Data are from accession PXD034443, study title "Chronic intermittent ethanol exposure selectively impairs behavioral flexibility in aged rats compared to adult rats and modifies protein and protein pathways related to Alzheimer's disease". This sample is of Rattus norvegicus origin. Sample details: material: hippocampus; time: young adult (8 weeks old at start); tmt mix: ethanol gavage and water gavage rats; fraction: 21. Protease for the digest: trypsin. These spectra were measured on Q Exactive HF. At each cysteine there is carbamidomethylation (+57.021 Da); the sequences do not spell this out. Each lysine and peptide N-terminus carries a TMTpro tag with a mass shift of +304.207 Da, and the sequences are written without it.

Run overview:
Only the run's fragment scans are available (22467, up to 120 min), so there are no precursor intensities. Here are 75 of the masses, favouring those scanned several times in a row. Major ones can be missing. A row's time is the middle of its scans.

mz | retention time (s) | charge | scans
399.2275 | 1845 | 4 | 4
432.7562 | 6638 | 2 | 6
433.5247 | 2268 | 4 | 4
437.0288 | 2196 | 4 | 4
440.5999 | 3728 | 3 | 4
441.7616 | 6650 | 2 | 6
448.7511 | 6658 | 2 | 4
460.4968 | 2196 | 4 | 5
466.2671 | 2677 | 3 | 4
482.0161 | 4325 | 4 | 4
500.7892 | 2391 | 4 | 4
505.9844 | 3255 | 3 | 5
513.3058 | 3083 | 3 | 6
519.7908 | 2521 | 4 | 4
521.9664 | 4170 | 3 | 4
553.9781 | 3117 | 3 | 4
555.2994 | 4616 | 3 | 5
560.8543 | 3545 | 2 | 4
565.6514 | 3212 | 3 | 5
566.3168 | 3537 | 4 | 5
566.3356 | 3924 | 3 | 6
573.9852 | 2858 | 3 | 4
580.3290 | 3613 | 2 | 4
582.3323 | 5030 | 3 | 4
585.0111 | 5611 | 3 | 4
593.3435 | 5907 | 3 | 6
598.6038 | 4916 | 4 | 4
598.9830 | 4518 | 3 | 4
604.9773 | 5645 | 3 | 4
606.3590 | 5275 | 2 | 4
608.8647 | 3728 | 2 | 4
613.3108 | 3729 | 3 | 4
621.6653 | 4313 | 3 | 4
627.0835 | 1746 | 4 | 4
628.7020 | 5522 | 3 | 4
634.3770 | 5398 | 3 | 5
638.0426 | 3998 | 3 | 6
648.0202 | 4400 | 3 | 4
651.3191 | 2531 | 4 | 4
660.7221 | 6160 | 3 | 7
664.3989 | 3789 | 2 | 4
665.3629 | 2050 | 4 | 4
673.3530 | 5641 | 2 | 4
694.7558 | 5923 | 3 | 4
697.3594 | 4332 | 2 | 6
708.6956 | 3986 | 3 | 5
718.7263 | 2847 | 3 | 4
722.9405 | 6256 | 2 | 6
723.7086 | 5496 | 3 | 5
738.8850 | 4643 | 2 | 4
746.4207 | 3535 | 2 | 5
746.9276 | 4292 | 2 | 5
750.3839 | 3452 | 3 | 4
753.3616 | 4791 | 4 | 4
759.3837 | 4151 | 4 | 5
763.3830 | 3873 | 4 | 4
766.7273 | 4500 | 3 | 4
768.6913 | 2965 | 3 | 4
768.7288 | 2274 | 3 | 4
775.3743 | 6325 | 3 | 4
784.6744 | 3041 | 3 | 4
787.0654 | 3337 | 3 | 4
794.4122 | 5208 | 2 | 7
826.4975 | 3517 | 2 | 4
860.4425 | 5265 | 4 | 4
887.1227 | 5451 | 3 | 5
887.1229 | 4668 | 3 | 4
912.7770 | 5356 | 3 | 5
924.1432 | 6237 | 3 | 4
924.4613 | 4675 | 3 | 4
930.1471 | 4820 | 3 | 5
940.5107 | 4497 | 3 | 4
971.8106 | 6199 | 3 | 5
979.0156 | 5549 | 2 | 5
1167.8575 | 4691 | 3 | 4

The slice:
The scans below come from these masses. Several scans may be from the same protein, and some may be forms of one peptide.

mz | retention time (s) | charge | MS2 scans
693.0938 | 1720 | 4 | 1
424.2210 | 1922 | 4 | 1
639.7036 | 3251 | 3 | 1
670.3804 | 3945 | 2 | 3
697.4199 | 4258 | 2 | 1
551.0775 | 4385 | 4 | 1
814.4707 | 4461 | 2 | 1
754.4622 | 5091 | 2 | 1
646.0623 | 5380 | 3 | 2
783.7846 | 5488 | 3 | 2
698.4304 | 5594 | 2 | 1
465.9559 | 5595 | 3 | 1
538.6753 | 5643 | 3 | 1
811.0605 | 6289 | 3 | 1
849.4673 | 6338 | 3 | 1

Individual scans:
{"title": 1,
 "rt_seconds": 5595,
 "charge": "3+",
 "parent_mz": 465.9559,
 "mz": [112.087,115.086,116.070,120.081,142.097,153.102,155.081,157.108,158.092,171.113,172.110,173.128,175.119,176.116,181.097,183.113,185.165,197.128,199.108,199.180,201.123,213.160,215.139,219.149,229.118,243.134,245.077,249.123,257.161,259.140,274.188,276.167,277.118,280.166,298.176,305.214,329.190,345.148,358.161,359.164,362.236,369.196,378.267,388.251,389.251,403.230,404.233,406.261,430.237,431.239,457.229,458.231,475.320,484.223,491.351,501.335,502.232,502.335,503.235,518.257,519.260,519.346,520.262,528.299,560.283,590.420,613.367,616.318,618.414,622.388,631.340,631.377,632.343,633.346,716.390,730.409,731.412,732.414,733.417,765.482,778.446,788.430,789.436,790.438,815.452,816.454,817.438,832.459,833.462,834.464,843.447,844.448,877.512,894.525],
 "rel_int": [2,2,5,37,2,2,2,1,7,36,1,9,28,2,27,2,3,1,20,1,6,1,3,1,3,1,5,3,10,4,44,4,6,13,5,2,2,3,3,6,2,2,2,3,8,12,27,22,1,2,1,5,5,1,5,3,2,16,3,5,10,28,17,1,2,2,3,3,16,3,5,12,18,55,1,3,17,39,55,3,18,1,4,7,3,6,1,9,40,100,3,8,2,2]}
Assignment: TIVFELLTR (almost certain)
Source protein: Dual specificity calcium/calmodulin-dependent 3',5'-cyclic nucleotide phosphodiesterase 1B (Pde1b, Q01066)
Interpreted peaks: 112.087: R-NH3 immonium; 120.081: F immonium; 157.108: y1-H2O; 158.092: y1-NH3; 175.119: y1; 259.140: y2-NH3; 276.167: y2; 305.214: tag ion; 378.267: a1; 389.251: y3; 406.261: b1; 491.351: a2; 501.335: b2-H2O; 502.335: y4; 519.346: b2; 590.420: a3; 613.367: y5-H2O; 618.414: b3; 631.377: y5; 765.482: b4; 778.446: y6; 877.512: y7; 894.525: b5

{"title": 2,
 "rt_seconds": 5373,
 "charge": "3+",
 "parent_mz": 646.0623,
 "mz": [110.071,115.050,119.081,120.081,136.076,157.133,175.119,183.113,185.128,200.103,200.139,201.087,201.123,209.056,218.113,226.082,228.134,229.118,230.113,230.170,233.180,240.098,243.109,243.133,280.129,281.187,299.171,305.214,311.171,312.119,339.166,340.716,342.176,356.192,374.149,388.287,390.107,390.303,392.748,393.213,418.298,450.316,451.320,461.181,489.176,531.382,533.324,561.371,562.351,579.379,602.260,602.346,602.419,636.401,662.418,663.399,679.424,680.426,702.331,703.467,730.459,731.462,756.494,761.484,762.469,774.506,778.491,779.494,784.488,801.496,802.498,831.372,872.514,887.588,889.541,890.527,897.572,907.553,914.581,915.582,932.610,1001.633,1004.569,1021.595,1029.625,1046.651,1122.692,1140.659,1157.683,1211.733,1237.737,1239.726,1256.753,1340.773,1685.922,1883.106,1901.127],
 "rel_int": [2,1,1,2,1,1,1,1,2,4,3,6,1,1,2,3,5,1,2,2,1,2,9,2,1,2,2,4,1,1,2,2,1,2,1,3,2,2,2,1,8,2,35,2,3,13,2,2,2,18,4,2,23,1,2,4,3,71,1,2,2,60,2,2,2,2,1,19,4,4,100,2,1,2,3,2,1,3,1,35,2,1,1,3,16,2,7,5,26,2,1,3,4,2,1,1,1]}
Assignment: LLAEALNQVTQK (almost certain)
Source protein: Protein kinase C delta type (Prkcd, P09215)
Interpreted peaks: 157.133: LA-CO internal; 183.113: VT-H2O internal; 185.128: LA internal; 200.139: LN-CO internal; 201.087: AE internal; 201.123: VT internal; 228.134: LN internal; 230.113: TQ internal; 243.109: NQ internal; 299.171: ALN internal; 305.214: tag ion; 340.716: y3²⁺; 342.176: NQV internal; 356.192: LNQ internal; 390.303: a1; 418.298: b1; 451.320: y1; 531.382: b2; 561.371: y2-H2O; 562.351: y2-NH3; 579.379: y2; 602.419: b3; 662.418: y3-H2O; 663.399: y3-NH3; 680.426: y3; 703.467: a4; 731.462: b4; 761.484: y4-H2O; 762.469: y4-NH3; 774.506: a5; 779.494: y4; 784.488: b5-H2O; 802.498: b5; 887.588: a6; 889.541: y5-H2O; 890.527: y5-NH3; 897.572: b6-H2O; 907.553: y5; 915.582: b6; 1001.633: a7; 1004.569: y6-NH3; 1021.595: y6; 1029.625: b7; 1140.659: b8-NH3; 1157.683: b8; 1239.726: b9-NH3; 1256.753: b9; 1340.773: b10-NH3

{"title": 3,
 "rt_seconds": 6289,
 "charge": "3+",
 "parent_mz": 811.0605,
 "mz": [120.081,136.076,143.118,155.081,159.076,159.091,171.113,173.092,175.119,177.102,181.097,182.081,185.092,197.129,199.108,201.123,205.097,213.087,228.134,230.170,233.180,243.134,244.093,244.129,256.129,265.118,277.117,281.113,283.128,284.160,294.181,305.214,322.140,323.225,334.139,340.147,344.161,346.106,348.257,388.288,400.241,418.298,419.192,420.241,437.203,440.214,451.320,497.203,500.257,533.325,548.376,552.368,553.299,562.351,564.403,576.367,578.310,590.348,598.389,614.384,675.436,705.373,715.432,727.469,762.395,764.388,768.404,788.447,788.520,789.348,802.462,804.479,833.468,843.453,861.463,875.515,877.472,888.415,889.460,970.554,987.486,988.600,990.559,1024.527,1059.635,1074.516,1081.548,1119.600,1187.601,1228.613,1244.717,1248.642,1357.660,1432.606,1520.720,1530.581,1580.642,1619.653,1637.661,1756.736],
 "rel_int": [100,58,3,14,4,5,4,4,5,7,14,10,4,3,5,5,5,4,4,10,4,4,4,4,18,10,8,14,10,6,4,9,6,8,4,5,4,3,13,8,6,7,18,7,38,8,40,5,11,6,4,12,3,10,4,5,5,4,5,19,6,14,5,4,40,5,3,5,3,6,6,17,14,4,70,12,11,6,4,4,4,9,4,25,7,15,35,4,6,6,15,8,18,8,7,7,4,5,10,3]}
Assignment: DLGDGVYGFEYYPTIPGTY (almost certain)
Source protein: Filamin A (Flna, A0A8I5ZV49)
Interpreted peaks: 120.081: F immonium; 136.076: Y immonium; 143.118: LG-CO internal; 155.081: PG internal; 159.076: GT internal; 171.113: LG internal; 177.102: GF-CO internal; 181.097: PT-H2O internal; 182.081: y1; 199.108: PT internal; 205.097: GF internal; 256.129: PGT internal; 265.118: y2-H2O; 277.117: FE internal; 283.128: y2; 305.214: tag ion; 322.140: y3-H2O; 334.139: GFE internal; 340.147: y3; 419.192: y4-H2O; 420.241: b1; 437.203: y4; 497.203: YGFE internal; 533.325: b2; 562.351: a3; 590.348: b3; 705.373: b4; 762.395: b5; 833.468: a6; 843.453: b6-H2O; 861.463: b6; 1024.527: b7; 1074.516: y9; 1081.548: b8; 1228.613: b9; 1357.660: b10; 1520.720: b11

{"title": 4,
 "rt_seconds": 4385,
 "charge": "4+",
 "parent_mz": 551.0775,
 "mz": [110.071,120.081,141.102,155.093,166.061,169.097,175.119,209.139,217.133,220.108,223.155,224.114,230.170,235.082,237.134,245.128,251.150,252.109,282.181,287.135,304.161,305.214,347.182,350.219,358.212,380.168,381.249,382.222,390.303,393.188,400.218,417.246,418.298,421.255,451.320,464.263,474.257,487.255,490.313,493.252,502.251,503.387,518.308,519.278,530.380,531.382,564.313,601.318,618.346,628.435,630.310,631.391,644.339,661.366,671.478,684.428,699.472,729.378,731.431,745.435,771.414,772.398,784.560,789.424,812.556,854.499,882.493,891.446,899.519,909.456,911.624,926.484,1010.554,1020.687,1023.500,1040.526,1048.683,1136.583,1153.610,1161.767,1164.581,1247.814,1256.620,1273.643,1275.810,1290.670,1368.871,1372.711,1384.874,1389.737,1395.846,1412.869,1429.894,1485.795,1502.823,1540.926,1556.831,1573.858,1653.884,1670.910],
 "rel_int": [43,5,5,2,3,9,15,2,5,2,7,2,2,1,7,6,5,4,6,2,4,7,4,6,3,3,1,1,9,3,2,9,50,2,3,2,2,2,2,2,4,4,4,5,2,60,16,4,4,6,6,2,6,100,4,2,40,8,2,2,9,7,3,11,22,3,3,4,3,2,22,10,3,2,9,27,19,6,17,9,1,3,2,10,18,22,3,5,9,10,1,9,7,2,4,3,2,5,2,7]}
Assignment: LLPAIVHINHQPFLER (almost certain)
Source protein: Probable ATP-dependent RNA helicase DDX5 (Ddx5, A0A8I6G4Y3)
Interpreted peaks: 110.071: H immonium; 120.081: F immonium; 141.102: PA-CO internal; 169.097: PA internal; 175.119: y1; 209.139: VH-CO internal; 217.133: PF-CO internal; 223.155: HI-CO internal; 224.114: NH-CO internal; 237.134: VH internal; 245.128: PF internal; 251.150: HI internal; 252.109: NH internal; 282.181: LPA internal; 287.135: y2-NH3; 304.161: y2; 305.214: tag ion; 350.219: IVH internal; 358.212: PFL internal; 380.168: NHQ internal; 381.249: PAIV internal; 390.303: a1; 400.218: y3-NH3; 417.246: y3; 418.298: b1; 421.255: AIVH internal; 464.263: VHIN internal; 487.255: PFLE internal; 493.252: INHQ internal; 502.251: HINH internal; 503.387: a2; 518.308: PAIVH internal; 531.382: b2; 564.313: y4; 628.435: b3; 631.391: PAIVHI internal; 644.339: y5-NH3; 661.366: y5; 671.478: a4; 699.472: b4; 771.414: y6-H2O; 772.398: y6-NH3; 784.560: a5; 789.424: y6; 812.556: b5; 909.456: y7-NH3; 911.624: b6; 926.484: y7; 1020.687: a7; 1023.500: y8-NH3; 1040.526: y8; 1048.683: b7; 1136.583: y9-NH3; 1153.610: y9; 1161.767: b8; 1247.814: a9; 1273.643: y10-NH3; 1275.810: b9; 1290.670: y10; 1372.711: y11-NH3; 1384.874: a10; 1389.737: y11; 1395.846: b10-NH3; 1412.869: b10; 1485.795: y12-NH3; 1502.823: y12; 1540.926: b11; 1556.831: y13-NH3; 1573.858: y13; 1653.884: y14-NH3; 1670.910: y14

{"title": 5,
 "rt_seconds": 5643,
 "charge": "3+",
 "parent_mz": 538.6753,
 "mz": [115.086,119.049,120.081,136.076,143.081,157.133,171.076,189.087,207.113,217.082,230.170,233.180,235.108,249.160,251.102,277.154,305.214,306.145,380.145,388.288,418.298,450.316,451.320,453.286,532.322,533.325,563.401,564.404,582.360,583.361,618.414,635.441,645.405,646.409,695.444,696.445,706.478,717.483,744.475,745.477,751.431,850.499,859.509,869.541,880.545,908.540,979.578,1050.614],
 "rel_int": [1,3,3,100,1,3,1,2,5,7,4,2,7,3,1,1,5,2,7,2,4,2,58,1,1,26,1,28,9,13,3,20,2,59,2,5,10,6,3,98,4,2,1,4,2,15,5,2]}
Assignment: LDLVYAALK (almost certain)
Source protein: Rho family-interacting cell polarization regulator 1 (Ripor1, Q4FZU8)
Interpreted peaks: 115.086: AA-CO internal; 136.076: Y immonium; 143.081: AA internal; 207.113: YA-CO internal; 235.108: YA internal; 305.214: tag ion; 306.145: YAA internal; 418.298: b1; 451.320: y1; 533.325: b2; 564.404: y2; 618.414: a3; 635.441: y3; 646.409: b3; 706.478: y4; 717.483: a4; 745.477: b4; 869.541: y5; 880.545: a5; 908.540: b5; 979.578: b6; 1050.614: b7

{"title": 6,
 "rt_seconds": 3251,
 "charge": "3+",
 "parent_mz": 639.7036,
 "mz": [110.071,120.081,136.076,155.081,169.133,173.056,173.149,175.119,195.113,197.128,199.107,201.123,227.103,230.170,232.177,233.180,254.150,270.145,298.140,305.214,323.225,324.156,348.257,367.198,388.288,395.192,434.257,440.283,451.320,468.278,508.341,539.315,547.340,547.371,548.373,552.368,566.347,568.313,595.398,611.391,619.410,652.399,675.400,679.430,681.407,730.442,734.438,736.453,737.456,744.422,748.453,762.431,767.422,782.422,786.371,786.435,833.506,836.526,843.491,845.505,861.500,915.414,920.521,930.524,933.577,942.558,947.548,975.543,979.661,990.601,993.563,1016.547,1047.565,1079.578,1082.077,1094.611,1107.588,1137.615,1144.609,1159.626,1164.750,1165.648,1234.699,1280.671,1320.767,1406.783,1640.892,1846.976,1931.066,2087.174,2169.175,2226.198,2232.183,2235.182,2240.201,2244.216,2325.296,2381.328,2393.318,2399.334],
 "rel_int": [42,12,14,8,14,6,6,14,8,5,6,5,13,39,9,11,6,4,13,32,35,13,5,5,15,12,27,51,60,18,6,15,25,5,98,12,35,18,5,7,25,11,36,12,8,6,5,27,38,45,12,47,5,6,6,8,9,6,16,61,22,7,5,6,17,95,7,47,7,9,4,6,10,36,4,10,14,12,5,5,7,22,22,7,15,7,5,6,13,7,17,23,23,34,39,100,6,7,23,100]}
Assignment: ELQSVNPPEAPK (almost certain)
Source protein: G-patch domain and KOW motifs-containing protein (Gpkow, G3V8Z3)
Interpreted peaks: 298.140: PEA internal; 305.214: tag ion; 324.156: PPE internal; 395.192: PPEA internal; 434.257: b1; 451.320: y1; 547.340: b2; 548.373: y2; 619.410: y3; 675.400: b3; 730.442: y4-H2O; 734.438: a4; 744.422: b4-H2O; 748.453: y4; 762.431: b4; 833.506: a5; 843.491: b5-H2O; 845.505: y5; 861.500: b5; 942.558: y6; 947.548: a6; 975.543: b6; 1280.671: b9-H2O

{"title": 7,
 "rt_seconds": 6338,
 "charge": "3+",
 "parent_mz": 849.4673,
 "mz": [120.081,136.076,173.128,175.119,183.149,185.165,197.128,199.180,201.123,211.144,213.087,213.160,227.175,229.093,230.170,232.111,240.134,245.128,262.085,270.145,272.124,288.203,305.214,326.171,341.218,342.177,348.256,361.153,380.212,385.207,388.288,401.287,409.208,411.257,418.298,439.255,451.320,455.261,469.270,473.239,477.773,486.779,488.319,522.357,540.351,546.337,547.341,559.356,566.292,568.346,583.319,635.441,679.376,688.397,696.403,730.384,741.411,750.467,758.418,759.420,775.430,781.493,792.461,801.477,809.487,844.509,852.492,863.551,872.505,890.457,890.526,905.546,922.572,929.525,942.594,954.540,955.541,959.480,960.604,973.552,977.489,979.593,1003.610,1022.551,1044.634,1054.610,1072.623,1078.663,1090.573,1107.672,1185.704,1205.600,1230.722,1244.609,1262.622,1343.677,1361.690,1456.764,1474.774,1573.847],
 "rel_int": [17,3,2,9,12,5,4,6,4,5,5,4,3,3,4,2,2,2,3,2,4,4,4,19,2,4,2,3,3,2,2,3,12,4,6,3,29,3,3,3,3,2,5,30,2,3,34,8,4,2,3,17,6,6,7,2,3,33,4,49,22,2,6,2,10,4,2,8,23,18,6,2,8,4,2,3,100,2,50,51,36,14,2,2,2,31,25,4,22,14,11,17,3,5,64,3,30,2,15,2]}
Assignment: LEPDITVIVGDLSDSEASILR (almost certain)
Source protein: Transmembrane protein with metallophosphoesterase domain (Tmppe, A0A8I6A1H4)
Interpreted peaks: 173.128: TV-CO internal; 175.119: y1; 185.165: VI-CO internal; 199.180: IL-CO internal; 201.123: TV internal; 213.087: PD internal; 213.160: VI internal; 227.175: IL internal; 272.124: VGD internal; 288.203: y2; 305.214: tag ion; 326.171: PDI internal; 385.207: IVGD internal; 401.287: y3; 418.298: b1; 488.319: y4; 547.341: b2; 559.356: y5; 688.397: y6; 741.411: b4-H2O; 759.420: b4; 775.430: y7; 844.509: a5; 872.505: b5; 890.457: y8; 955.541: b6-H2O; 959.480: y9-H2O; 973.552: b6; 977.489: y9; 1054.610: b7-H2O; 1072.623: b7; 1090.573: y10; 1185.704: b8; 1205.600: y11; 1244.609: y12-H2O; 1262.622: y12; 1343.677: y13-H2O; 1361.690: y13; 1456.764: y14-H2O; 1474.774: y14; 1573.847: y15

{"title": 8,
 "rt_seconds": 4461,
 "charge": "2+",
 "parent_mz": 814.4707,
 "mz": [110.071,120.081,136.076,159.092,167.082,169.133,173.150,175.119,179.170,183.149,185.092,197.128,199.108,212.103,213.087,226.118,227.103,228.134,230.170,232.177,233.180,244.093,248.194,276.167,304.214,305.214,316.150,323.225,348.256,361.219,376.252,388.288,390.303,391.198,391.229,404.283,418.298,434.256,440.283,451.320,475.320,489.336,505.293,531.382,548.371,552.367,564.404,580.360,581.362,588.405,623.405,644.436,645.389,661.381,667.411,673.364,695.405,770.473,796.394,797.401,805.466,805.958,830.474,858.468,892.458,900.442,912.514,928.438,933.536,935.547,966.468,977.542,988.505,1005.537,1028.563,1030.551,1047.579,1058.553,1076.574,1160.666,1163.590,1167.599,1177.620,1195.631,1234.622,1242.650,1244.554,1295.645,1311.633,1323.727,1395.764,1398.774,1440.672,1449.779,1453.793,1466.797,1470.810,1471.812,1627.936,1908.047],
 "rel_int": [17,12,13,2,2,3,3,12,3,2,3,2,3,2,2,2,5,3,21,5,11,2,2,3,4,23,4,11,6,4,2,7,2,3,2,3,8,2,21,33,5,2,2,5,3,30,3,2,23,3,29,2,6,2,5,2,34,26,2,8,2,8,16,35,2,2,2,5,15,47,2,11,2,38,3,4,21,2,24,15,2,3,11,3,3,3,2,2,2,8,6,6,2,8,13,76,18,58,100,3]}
Assignment: YLNYFATK (almost certain)
Source protein: Netrin receptor UNC5C (Unc5c, Q761X5) (or a close relative)
Interpreted peaks: 120.081: F immonium; 136.076: Y immonium; 305.214: tag ion; 391.198: LNY internal; 440.283: a1; 451.320: y1; 552.367: y2; 581.362: b2; 623.405: y3; 667.411: a3; 695.405: b3; 770.473: y4; 805.466: parent-H2O²⁺; 805.958: parent-NH3²⁺; 830.474: a4; 858.468: b4; 933.536: y5; 977.542: a5; 988.505: b5-NH3; 1005.537: b5; 1030.551: y6-NH3; 1047.579: y6; 1058.553: b6-H2O; 1076.574: b6; 1160.666: y7; 1177.620: b7; 1627.936: parent

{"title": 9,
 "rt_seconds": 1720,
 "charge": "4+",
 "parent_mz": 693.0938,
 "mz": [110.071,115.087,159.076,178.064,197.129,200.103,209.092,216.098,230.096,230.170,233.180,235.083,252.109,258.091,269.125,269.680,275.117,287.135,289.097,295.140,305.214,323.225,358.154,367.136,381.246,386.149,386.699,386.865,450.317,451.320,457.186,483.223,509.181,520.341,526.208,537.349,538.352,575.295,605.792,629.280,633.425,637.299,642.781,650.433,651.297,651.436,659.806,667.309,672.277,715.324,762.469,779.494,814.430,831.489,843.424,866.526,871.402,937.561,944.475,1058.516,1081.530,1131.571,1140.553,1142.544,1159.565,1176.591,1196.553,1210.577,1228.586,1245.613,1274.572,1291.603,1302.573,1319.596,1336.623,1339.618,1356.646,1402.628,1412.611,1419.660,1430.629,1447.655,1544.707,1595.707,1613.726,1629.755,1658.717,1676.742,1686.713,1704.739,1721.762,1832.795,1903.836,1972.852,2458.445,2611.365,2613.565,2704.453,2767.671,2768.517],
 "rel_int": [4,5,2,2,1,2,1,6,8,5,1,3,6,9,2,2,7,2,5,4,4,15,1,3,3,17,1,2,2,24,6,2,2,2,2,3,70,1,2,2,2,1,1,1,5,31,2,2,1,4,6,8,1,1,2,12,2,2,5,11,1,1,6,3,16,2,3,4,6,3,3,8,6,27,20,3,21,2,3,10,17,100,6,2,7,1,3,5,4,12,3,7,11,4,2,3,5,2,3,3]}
Assignment: NHDTATNTCQPCQASQLSK (almost certain)
Source protein: Inositol hexakisphosphate and diphosphoinositol-pentakisphosphate kinase 1 (Ppip5k1, P0C644)
Interpreted peaks: 110.071: H immonium; 159.076: AS internal; 200.103: QA internal; 216.098: TN internal; 230.096: PC-CO internal; 258.091: PC internal; 269.125: ATN-H2O internal; 269.680: y2²⁺; 287.135: ATN internal; 289.097: CQ internal; 305.214: tag ion; 381.246: y4-H2O²⁺; 386.149: CQP internal; 386.699: b4²⁺; 451.320: y1; 457.186: PCQA internal; 520.341: y2-H2O; 538.352: y2; 633.425: y3-H2O; 651.297: b9-H2O²⁺; 651.436: y3; 672.277: PCQASQ internal; 715.324: b10-H2O²⁺; 762.469: y4-NH3; 779.494: y4; 843.424: b5; 866.526: y5; 937.561: y6; 944.475: b6; 1058.516: b7; 1131.571: a8; 1142.544: b8-NH3; 1159.565: b8; 1291.603: a9; 1302.573: b9-NH3; 1319.596: b9; 1419.660: a10; 1430.629: b10-NH3; 1447.655: b10; 1544.707: b11; 1676.742: a12; 1686.713: b12-H2O; 1704.739: b12; 1832.795: b13; 1903.836: b14; 1972.852: b15-H2O

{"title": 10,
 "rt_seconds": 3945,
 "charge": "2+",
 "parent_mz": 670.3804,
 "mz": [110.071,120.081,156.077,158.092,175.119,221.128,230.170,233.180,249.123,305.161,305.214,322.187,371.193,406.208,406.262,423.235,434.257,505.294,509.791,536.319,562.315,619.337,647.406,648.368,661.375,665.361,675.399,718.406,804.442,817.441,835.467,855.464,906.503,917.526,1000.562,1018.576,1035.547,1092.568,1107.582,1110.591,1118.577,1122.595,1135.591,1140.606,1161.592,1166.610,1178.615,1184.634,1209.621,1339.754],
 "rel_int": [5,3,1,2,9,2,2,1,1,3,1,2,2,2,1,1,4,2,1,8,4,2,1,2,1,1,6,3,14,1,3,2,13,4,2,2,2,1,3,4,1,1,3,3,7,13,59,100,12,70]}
Assignment: EAGIEITFR (almost certain)
Source protein: Gamma-aminobutyric acid type B receptor subunit 1 (Gabbr1, Q9Z0U4)
Interpreted peaks: 120.081: F immonium; 158.092: y1-NH3; 175.119: y1; 305.161: y2-NH3; 305.214: tag ion; 322.187: y2; 371.193: AGIE internal; 406.208: y3-NH3; 406.262: a1; 423.235: y3; 434.257: b1; 505.294: b2; 536.319: y4; 562.315: b3; 647.406: a4; 661.375: parent-H2O²⁺; 665.361: y5; 675.399: b4; 804.442: b5; 835.467: y7; 906.503: y8; 917.526: b6; 1000.562: b7-H2O; 1018.576: b7; 1339.754: parent

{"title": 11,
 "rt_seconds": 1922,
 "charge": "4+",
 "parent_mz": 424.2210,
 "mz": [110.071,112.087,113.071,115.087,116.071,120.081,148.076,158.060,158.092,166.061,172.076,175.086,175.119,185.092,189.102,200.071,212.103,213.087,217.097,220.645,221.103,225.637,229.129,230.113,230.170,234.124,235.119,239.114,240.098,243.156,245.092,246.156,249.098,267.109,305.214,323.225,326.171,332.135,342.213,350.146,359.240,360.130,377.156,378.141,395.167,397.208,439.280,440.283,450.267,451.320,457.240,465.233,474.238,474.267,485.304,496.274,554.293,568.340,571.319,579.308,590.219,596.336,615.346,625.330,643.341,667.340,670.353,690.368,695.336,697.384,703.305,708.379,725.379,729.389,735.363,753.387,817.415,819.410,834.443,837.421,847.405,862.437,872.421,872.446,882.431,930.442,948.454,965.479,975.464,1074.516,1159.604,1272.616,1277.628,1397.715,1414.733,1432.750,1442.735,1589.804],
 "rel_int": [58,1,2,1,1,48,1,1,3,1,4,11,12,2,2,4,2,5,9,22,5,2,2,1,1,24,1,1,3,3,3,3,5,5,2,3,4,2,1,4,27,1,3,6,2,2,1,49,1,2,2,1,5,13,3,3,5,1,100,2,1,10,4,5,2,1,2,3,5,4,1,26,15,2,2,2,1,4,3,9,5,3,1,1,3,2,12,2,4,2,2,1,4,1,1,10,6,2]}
Assignment: NFYQEHPDLAR (almost certain)
Source protein: Probable ATP-dependent RNA helicase DDX5 (Ddx5, A0A8I6G4Y3)
Interpreted peaks: 110.071: H immonium; 112.087: R-NH3 immonium; 120.081: F immonium; 158.092: y1-NH3; 175.119: y1; 185.092: PD-CO internal; 213.087: PD internal; 229.129: y2-NH3; 235.119: HP internal; 239.114: EH-CO internal; 246.156: y2; 249.098: EH-H2O internal; 267.109: EH internal; 305.214: tag ion; 326.171: PDL internal; 342.213: y3-NH3; 350.146: HPD internal; 359.240: y3; 377.156: QEH-H2O internal; 395.167: QEH internal; 397.208: PDLA internal; 457.240: y4-NH3; 474.238: y8-H2O²⁺; 474.267: y4; 554.293: y5-NH3; 571.319: y5; 690.368: y6-H2O; 708.379: y6; 729.389: b3; 819.410: y7-H2O; 837.421: y7; 948.454: y8-NH3; 965.479: y8

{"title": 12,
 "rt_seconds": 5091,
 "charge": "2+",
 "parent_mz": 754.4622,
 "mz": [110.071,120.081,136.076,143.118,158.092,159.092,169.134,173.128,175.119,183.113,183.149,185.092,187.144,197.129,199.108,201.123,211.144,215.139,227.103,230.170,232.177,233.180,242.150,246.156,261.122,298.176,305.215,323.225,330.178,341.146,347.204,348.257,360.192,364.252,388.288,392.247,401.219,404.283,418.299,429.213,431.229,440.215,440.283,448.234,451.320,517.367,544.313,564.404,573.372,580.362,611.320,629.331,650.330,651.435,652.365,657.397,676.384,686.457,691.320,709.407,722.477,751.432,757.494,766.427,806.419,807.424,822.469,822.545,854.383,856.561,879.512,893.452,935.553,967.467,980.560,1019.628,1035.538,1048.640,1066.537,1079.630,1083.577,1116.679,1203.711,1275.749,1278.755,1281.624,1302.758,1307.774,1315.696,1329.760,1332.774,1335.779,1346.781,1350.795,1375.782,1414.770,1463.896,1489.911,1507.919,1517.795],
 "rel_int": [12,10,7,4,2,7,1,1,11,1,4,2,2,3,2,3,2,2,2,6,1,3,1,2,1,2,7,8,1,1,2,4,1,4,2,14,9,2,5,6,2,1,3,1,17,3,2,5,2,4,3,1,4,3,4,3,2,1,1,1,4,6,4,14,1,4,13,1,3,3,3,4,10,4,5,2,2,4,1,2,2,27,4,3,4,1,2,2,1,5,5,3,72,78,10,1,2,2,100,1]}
Assignment: SPYVALLITAR (almost certain)
Source protein: Protein ABHD1 (Abhd1, Q5RK23)
Interpreted peaks: 136.076: Y immonium; 158.092: y1-NH3; 175.119: y1; 246.156: y2; 305.215: tag ion; 330.178: y3-NH3; 347.204: y3; 364.252: a1; 392.247: b1; 573.372: y5; 652.365: b3; 686.457: y6; 751.432: b4; 757.494: y7; 822.469: b5; 856.561: y8; 935.553: b6; 1019.628: y9; 1048.640: b7; 1116.679: y10; 1507.919: parent

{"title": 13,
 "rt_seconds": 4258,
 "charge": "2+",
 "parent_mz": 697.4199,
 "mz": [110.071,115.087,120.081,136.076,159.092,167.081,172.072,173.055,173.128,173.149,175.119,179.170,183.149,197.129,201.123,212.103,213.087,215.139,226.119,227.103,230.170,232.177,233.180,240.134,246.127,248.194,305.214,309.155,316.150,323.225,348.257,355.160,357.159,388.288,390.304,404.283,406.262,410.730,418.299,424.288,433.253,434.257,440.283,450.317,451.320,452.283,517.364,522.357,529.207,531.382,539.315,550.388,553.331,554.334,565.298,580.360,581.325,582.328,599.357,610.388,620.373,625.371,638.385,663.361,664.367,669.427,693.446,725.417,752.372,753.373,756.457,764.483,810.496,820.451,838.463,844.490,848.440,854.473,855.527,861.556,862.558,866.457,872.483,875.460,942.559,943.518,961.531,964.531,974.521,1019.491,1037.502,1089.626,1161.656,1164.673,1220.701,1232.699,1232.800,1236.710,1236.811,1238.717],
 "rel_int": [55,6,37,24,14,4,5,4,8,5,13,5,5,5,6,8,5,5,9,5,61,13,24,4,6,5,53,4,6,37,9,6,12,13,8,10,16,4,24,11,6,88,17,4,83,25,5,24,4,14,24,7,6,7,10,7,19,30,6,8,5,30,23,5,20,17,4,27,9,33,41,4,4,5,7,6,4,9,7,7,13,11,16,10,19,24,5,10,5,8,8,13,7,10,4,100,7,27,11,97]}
Assignment: FSVSFAK (almost certain)
Source protein: Inositol hexakisphosphate and diphosphoinositol-pentakisphosphate kinase 1 (Ppip5k1, P0C644)
Interpreted peaks: 120.081: F immonium; 305.214: tag ion; 424.288: a1; 451.320: y1; 452.283: b1; 522.357: y2; 539.315: b2; 610.388: a3; 620.373: b3-H2O; 638.385: b3; 669.427: y3; 725.417: b4; 756.457: y4; 844.490: a5; 854.473: b5-H2O; 855.527: y5; 872.483: b5; 942.559: y6; 943.518: b6
Looks chimeric with: EMVPNVPQEALEK, charge 3, m/z 698.06; its peaks: 565.298: b2; 580.360: y2; 664.367: b3; 693.446: y3; 764.483: y4; 875.460: b5

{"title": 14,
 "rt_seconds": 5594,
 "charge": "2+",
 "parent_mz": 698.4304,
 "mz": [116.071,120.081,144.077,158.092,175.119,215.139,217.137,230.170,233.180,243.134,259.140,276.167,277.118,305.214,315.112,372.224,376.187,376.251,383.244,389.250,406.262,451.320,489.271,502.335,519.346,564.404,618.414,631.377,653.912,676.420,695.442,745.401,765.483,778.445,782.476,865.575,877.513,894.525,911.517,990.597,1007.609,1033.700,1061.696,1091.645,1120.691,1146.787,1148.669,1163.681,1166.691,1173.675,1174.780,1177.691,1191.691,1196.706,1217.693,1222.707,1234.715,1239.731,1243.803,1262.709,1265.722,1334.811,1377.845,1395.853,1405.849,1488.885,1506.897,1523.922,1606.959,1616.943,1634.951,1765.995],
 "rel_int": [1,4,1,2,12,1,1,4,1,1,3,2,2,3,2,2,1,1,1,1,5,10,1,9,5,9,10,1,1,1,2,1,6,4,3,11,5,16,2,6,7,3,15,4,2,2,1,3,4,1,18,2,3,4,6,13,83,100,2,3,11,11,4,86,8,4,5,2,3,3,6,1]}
Same neutral mass as scan 1, in a different charge state and at about the same time. Shared peaks include scan 1's b5, y1, y2, y3, y4, y5, y6 and y7.
Assignment: TIVFELLTR (almost certain)
Source protein: Dual specificity calcium/calmodulin-dependent 3',5'-cyclic nucleotide phosphodiesterase 1B (Pde1b, Q01066)
Interpreted peaks: 120.081: F immonium; 158.092: y1-NH3; 175.119: y1; 259.140: y2-NH3; 276.167: y2; 305.214: tag ion; 372.224: y3-NH3; 389.250: y3; 406.262: b1; 502.335: y4; 519.346: b2; 618.414: b3; 631.377: y5; 765.483: b4; 778.445: y6; 877.513: y7; 894.525: b5; 990.597: y8; 1007.609: b6; 1120.691: b7; 1395.853: parent
Looks chimeric with: AGKPVICATQMLESMIK, charge 4, m/z 698.15; its peaks: 451.320: y1; 564.404: y2; 695.442: y3; 782.476: y4; 865.575: b3; 911.517: y5; 1061.696: b5; 1174.780: b6; 1334.811: b7; 1405.849: b8; 1506.897: b9; 1634.951: b10; 1765.995: b11

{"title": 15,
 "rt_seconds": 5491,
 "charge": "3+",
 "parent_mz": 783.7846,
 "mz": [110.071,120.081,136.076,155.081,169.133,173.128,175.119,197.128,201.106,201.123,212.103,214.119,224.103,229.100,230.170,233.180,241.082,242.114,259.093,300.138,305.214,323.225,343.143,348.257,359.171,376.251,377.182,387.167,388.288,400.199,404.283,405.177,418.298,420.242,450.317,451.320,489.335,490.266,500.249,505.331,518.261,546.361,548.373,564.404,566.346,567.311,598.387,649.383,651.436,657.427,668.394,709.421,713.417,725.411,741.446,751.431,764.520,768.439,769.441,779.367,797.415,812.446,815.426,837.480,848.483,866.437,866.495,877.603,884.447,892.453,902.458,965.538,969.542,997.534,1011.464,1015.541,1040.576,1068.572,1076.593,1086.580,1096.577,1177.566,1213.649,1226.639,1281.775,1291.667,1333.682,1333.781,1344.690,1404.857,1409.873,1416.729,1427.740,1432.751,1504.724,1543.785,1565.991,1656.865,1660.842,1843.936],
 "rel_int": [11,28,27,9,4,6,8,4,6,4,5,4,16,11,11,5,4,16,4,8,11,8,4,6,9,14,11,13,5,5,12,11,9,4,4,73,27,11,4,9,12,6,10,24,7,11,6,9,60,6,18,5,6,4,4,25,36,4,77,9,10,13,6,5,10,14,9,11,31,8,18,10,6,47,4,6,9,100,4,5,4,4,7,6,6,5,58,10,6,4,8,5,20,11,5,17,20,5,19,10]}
Assignment: VTYTPMAPGSYLISIK (almost certain)
Source protein: Filamin A (Flna, A0A8I5ZV49)
Interpreted peaks: 136.076: Y immonium; 155.081: PG internal; 173.128: IS-CO internal; 201.106: PM-CO internal; 201.123: IS internal; 224.103: PGS-H2O internal; 229.100: PM internal; 242.114: PGS internal; 300.138: PMA internal; 305.214: tag ion; 404.283: b1; 405.177: PGSY internal; 451.320: y1; 505.331: b2; 518.261: PGSYL internal; 564.404: y2; 651.436: y3; 668.394: b3; 741.446: a4; 751.431: b4-H2O; 764.520: y4; 769.441: b4; 848.483: b5-H2O; 866.495: b5; 877.603: y5; 969.542: a6; 997.534: b6; 1040.576: a7; 1068.572: b7; 1281.775: y9; 1291.667: b10-H2O
Looks chimeric with: TVLSANADHMAQIEGLMDDVDFK, charge 4, m/z 782.90; its peaks: 598.387: y2; 713.417: y3; 1076.593: b8; 1213.649: b9; 1344.690: b10; 1543.785: b12; 1656.865: b13

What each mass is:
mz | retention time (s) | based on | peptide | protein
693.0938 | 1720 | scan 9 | NHDTATNTCQPCQASQLSK | Ppip5k1
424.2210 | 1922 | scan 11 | NFYQEHPDLAR | Ddx5
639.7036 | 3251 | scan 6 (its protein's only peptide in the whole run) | ELQSVNPPEAPK | Gpkow (rests on one peptide)
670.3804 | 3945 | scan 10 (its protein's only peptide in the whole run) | EAGIEITFR | Gabbr1 (rests on one peptide)
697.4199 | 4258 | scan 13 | FSVSFAK | Ppip5k1
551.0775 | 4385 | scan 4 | LLPAIVHINHQPFLER | Ddx5
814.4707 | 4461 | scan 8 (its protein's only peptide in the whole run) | YLNYFATK | Unc5c (or a close relative) (rests on one peptide)
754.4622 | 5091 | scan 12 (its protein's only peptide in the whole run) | SPYVALLITAR | Abhd1 (rests on one peptide)
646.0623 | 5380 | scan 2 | LLAEALNQVTQK | Prkcd
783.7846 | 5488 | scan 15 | VTYTPMAPGSYLISIK | Flna
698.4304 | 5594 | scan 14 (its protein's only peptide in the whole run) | TIVFELLTR | Pde1b (rests on one peptide)
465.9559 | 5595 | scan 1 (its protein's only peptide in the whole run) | TIVFELLTR | Pde1b (rests on one peptide)
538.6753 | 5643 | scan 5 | LDLVYAALK | Ripor1
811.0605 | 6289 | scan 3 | DLGDGVYGFEYYPTIPGTY | Flna
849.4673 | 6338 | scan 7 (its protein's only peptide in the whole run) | LEPDITVIVGDLSDSEASILR | Tmppe (rests on one peptide)

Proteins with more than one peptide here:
- Scans 3 and 15: 2 peptides of Filamin A (Flna, A0A8I5ZV49). These scans cover residues 532-550 and 2485-2500 of its 2647 residues.
- Scans 4 and 11: 2 peptides of Probable ATP-dependent RNA helicase DDX5 (Ddx5, A0A8I6G4Y3). These scans cover residues 59-69 and 151-166 of its 617 residues.
- Scans 9 and 13: 2 peptides of Inositol hexakisphosphate and diphosphoinositol-pentakisphosphate kinase 1 (Ppip5k1, P0C644). These scans cover residues 1069-1075 and 1289-1307 of its 1434 residues.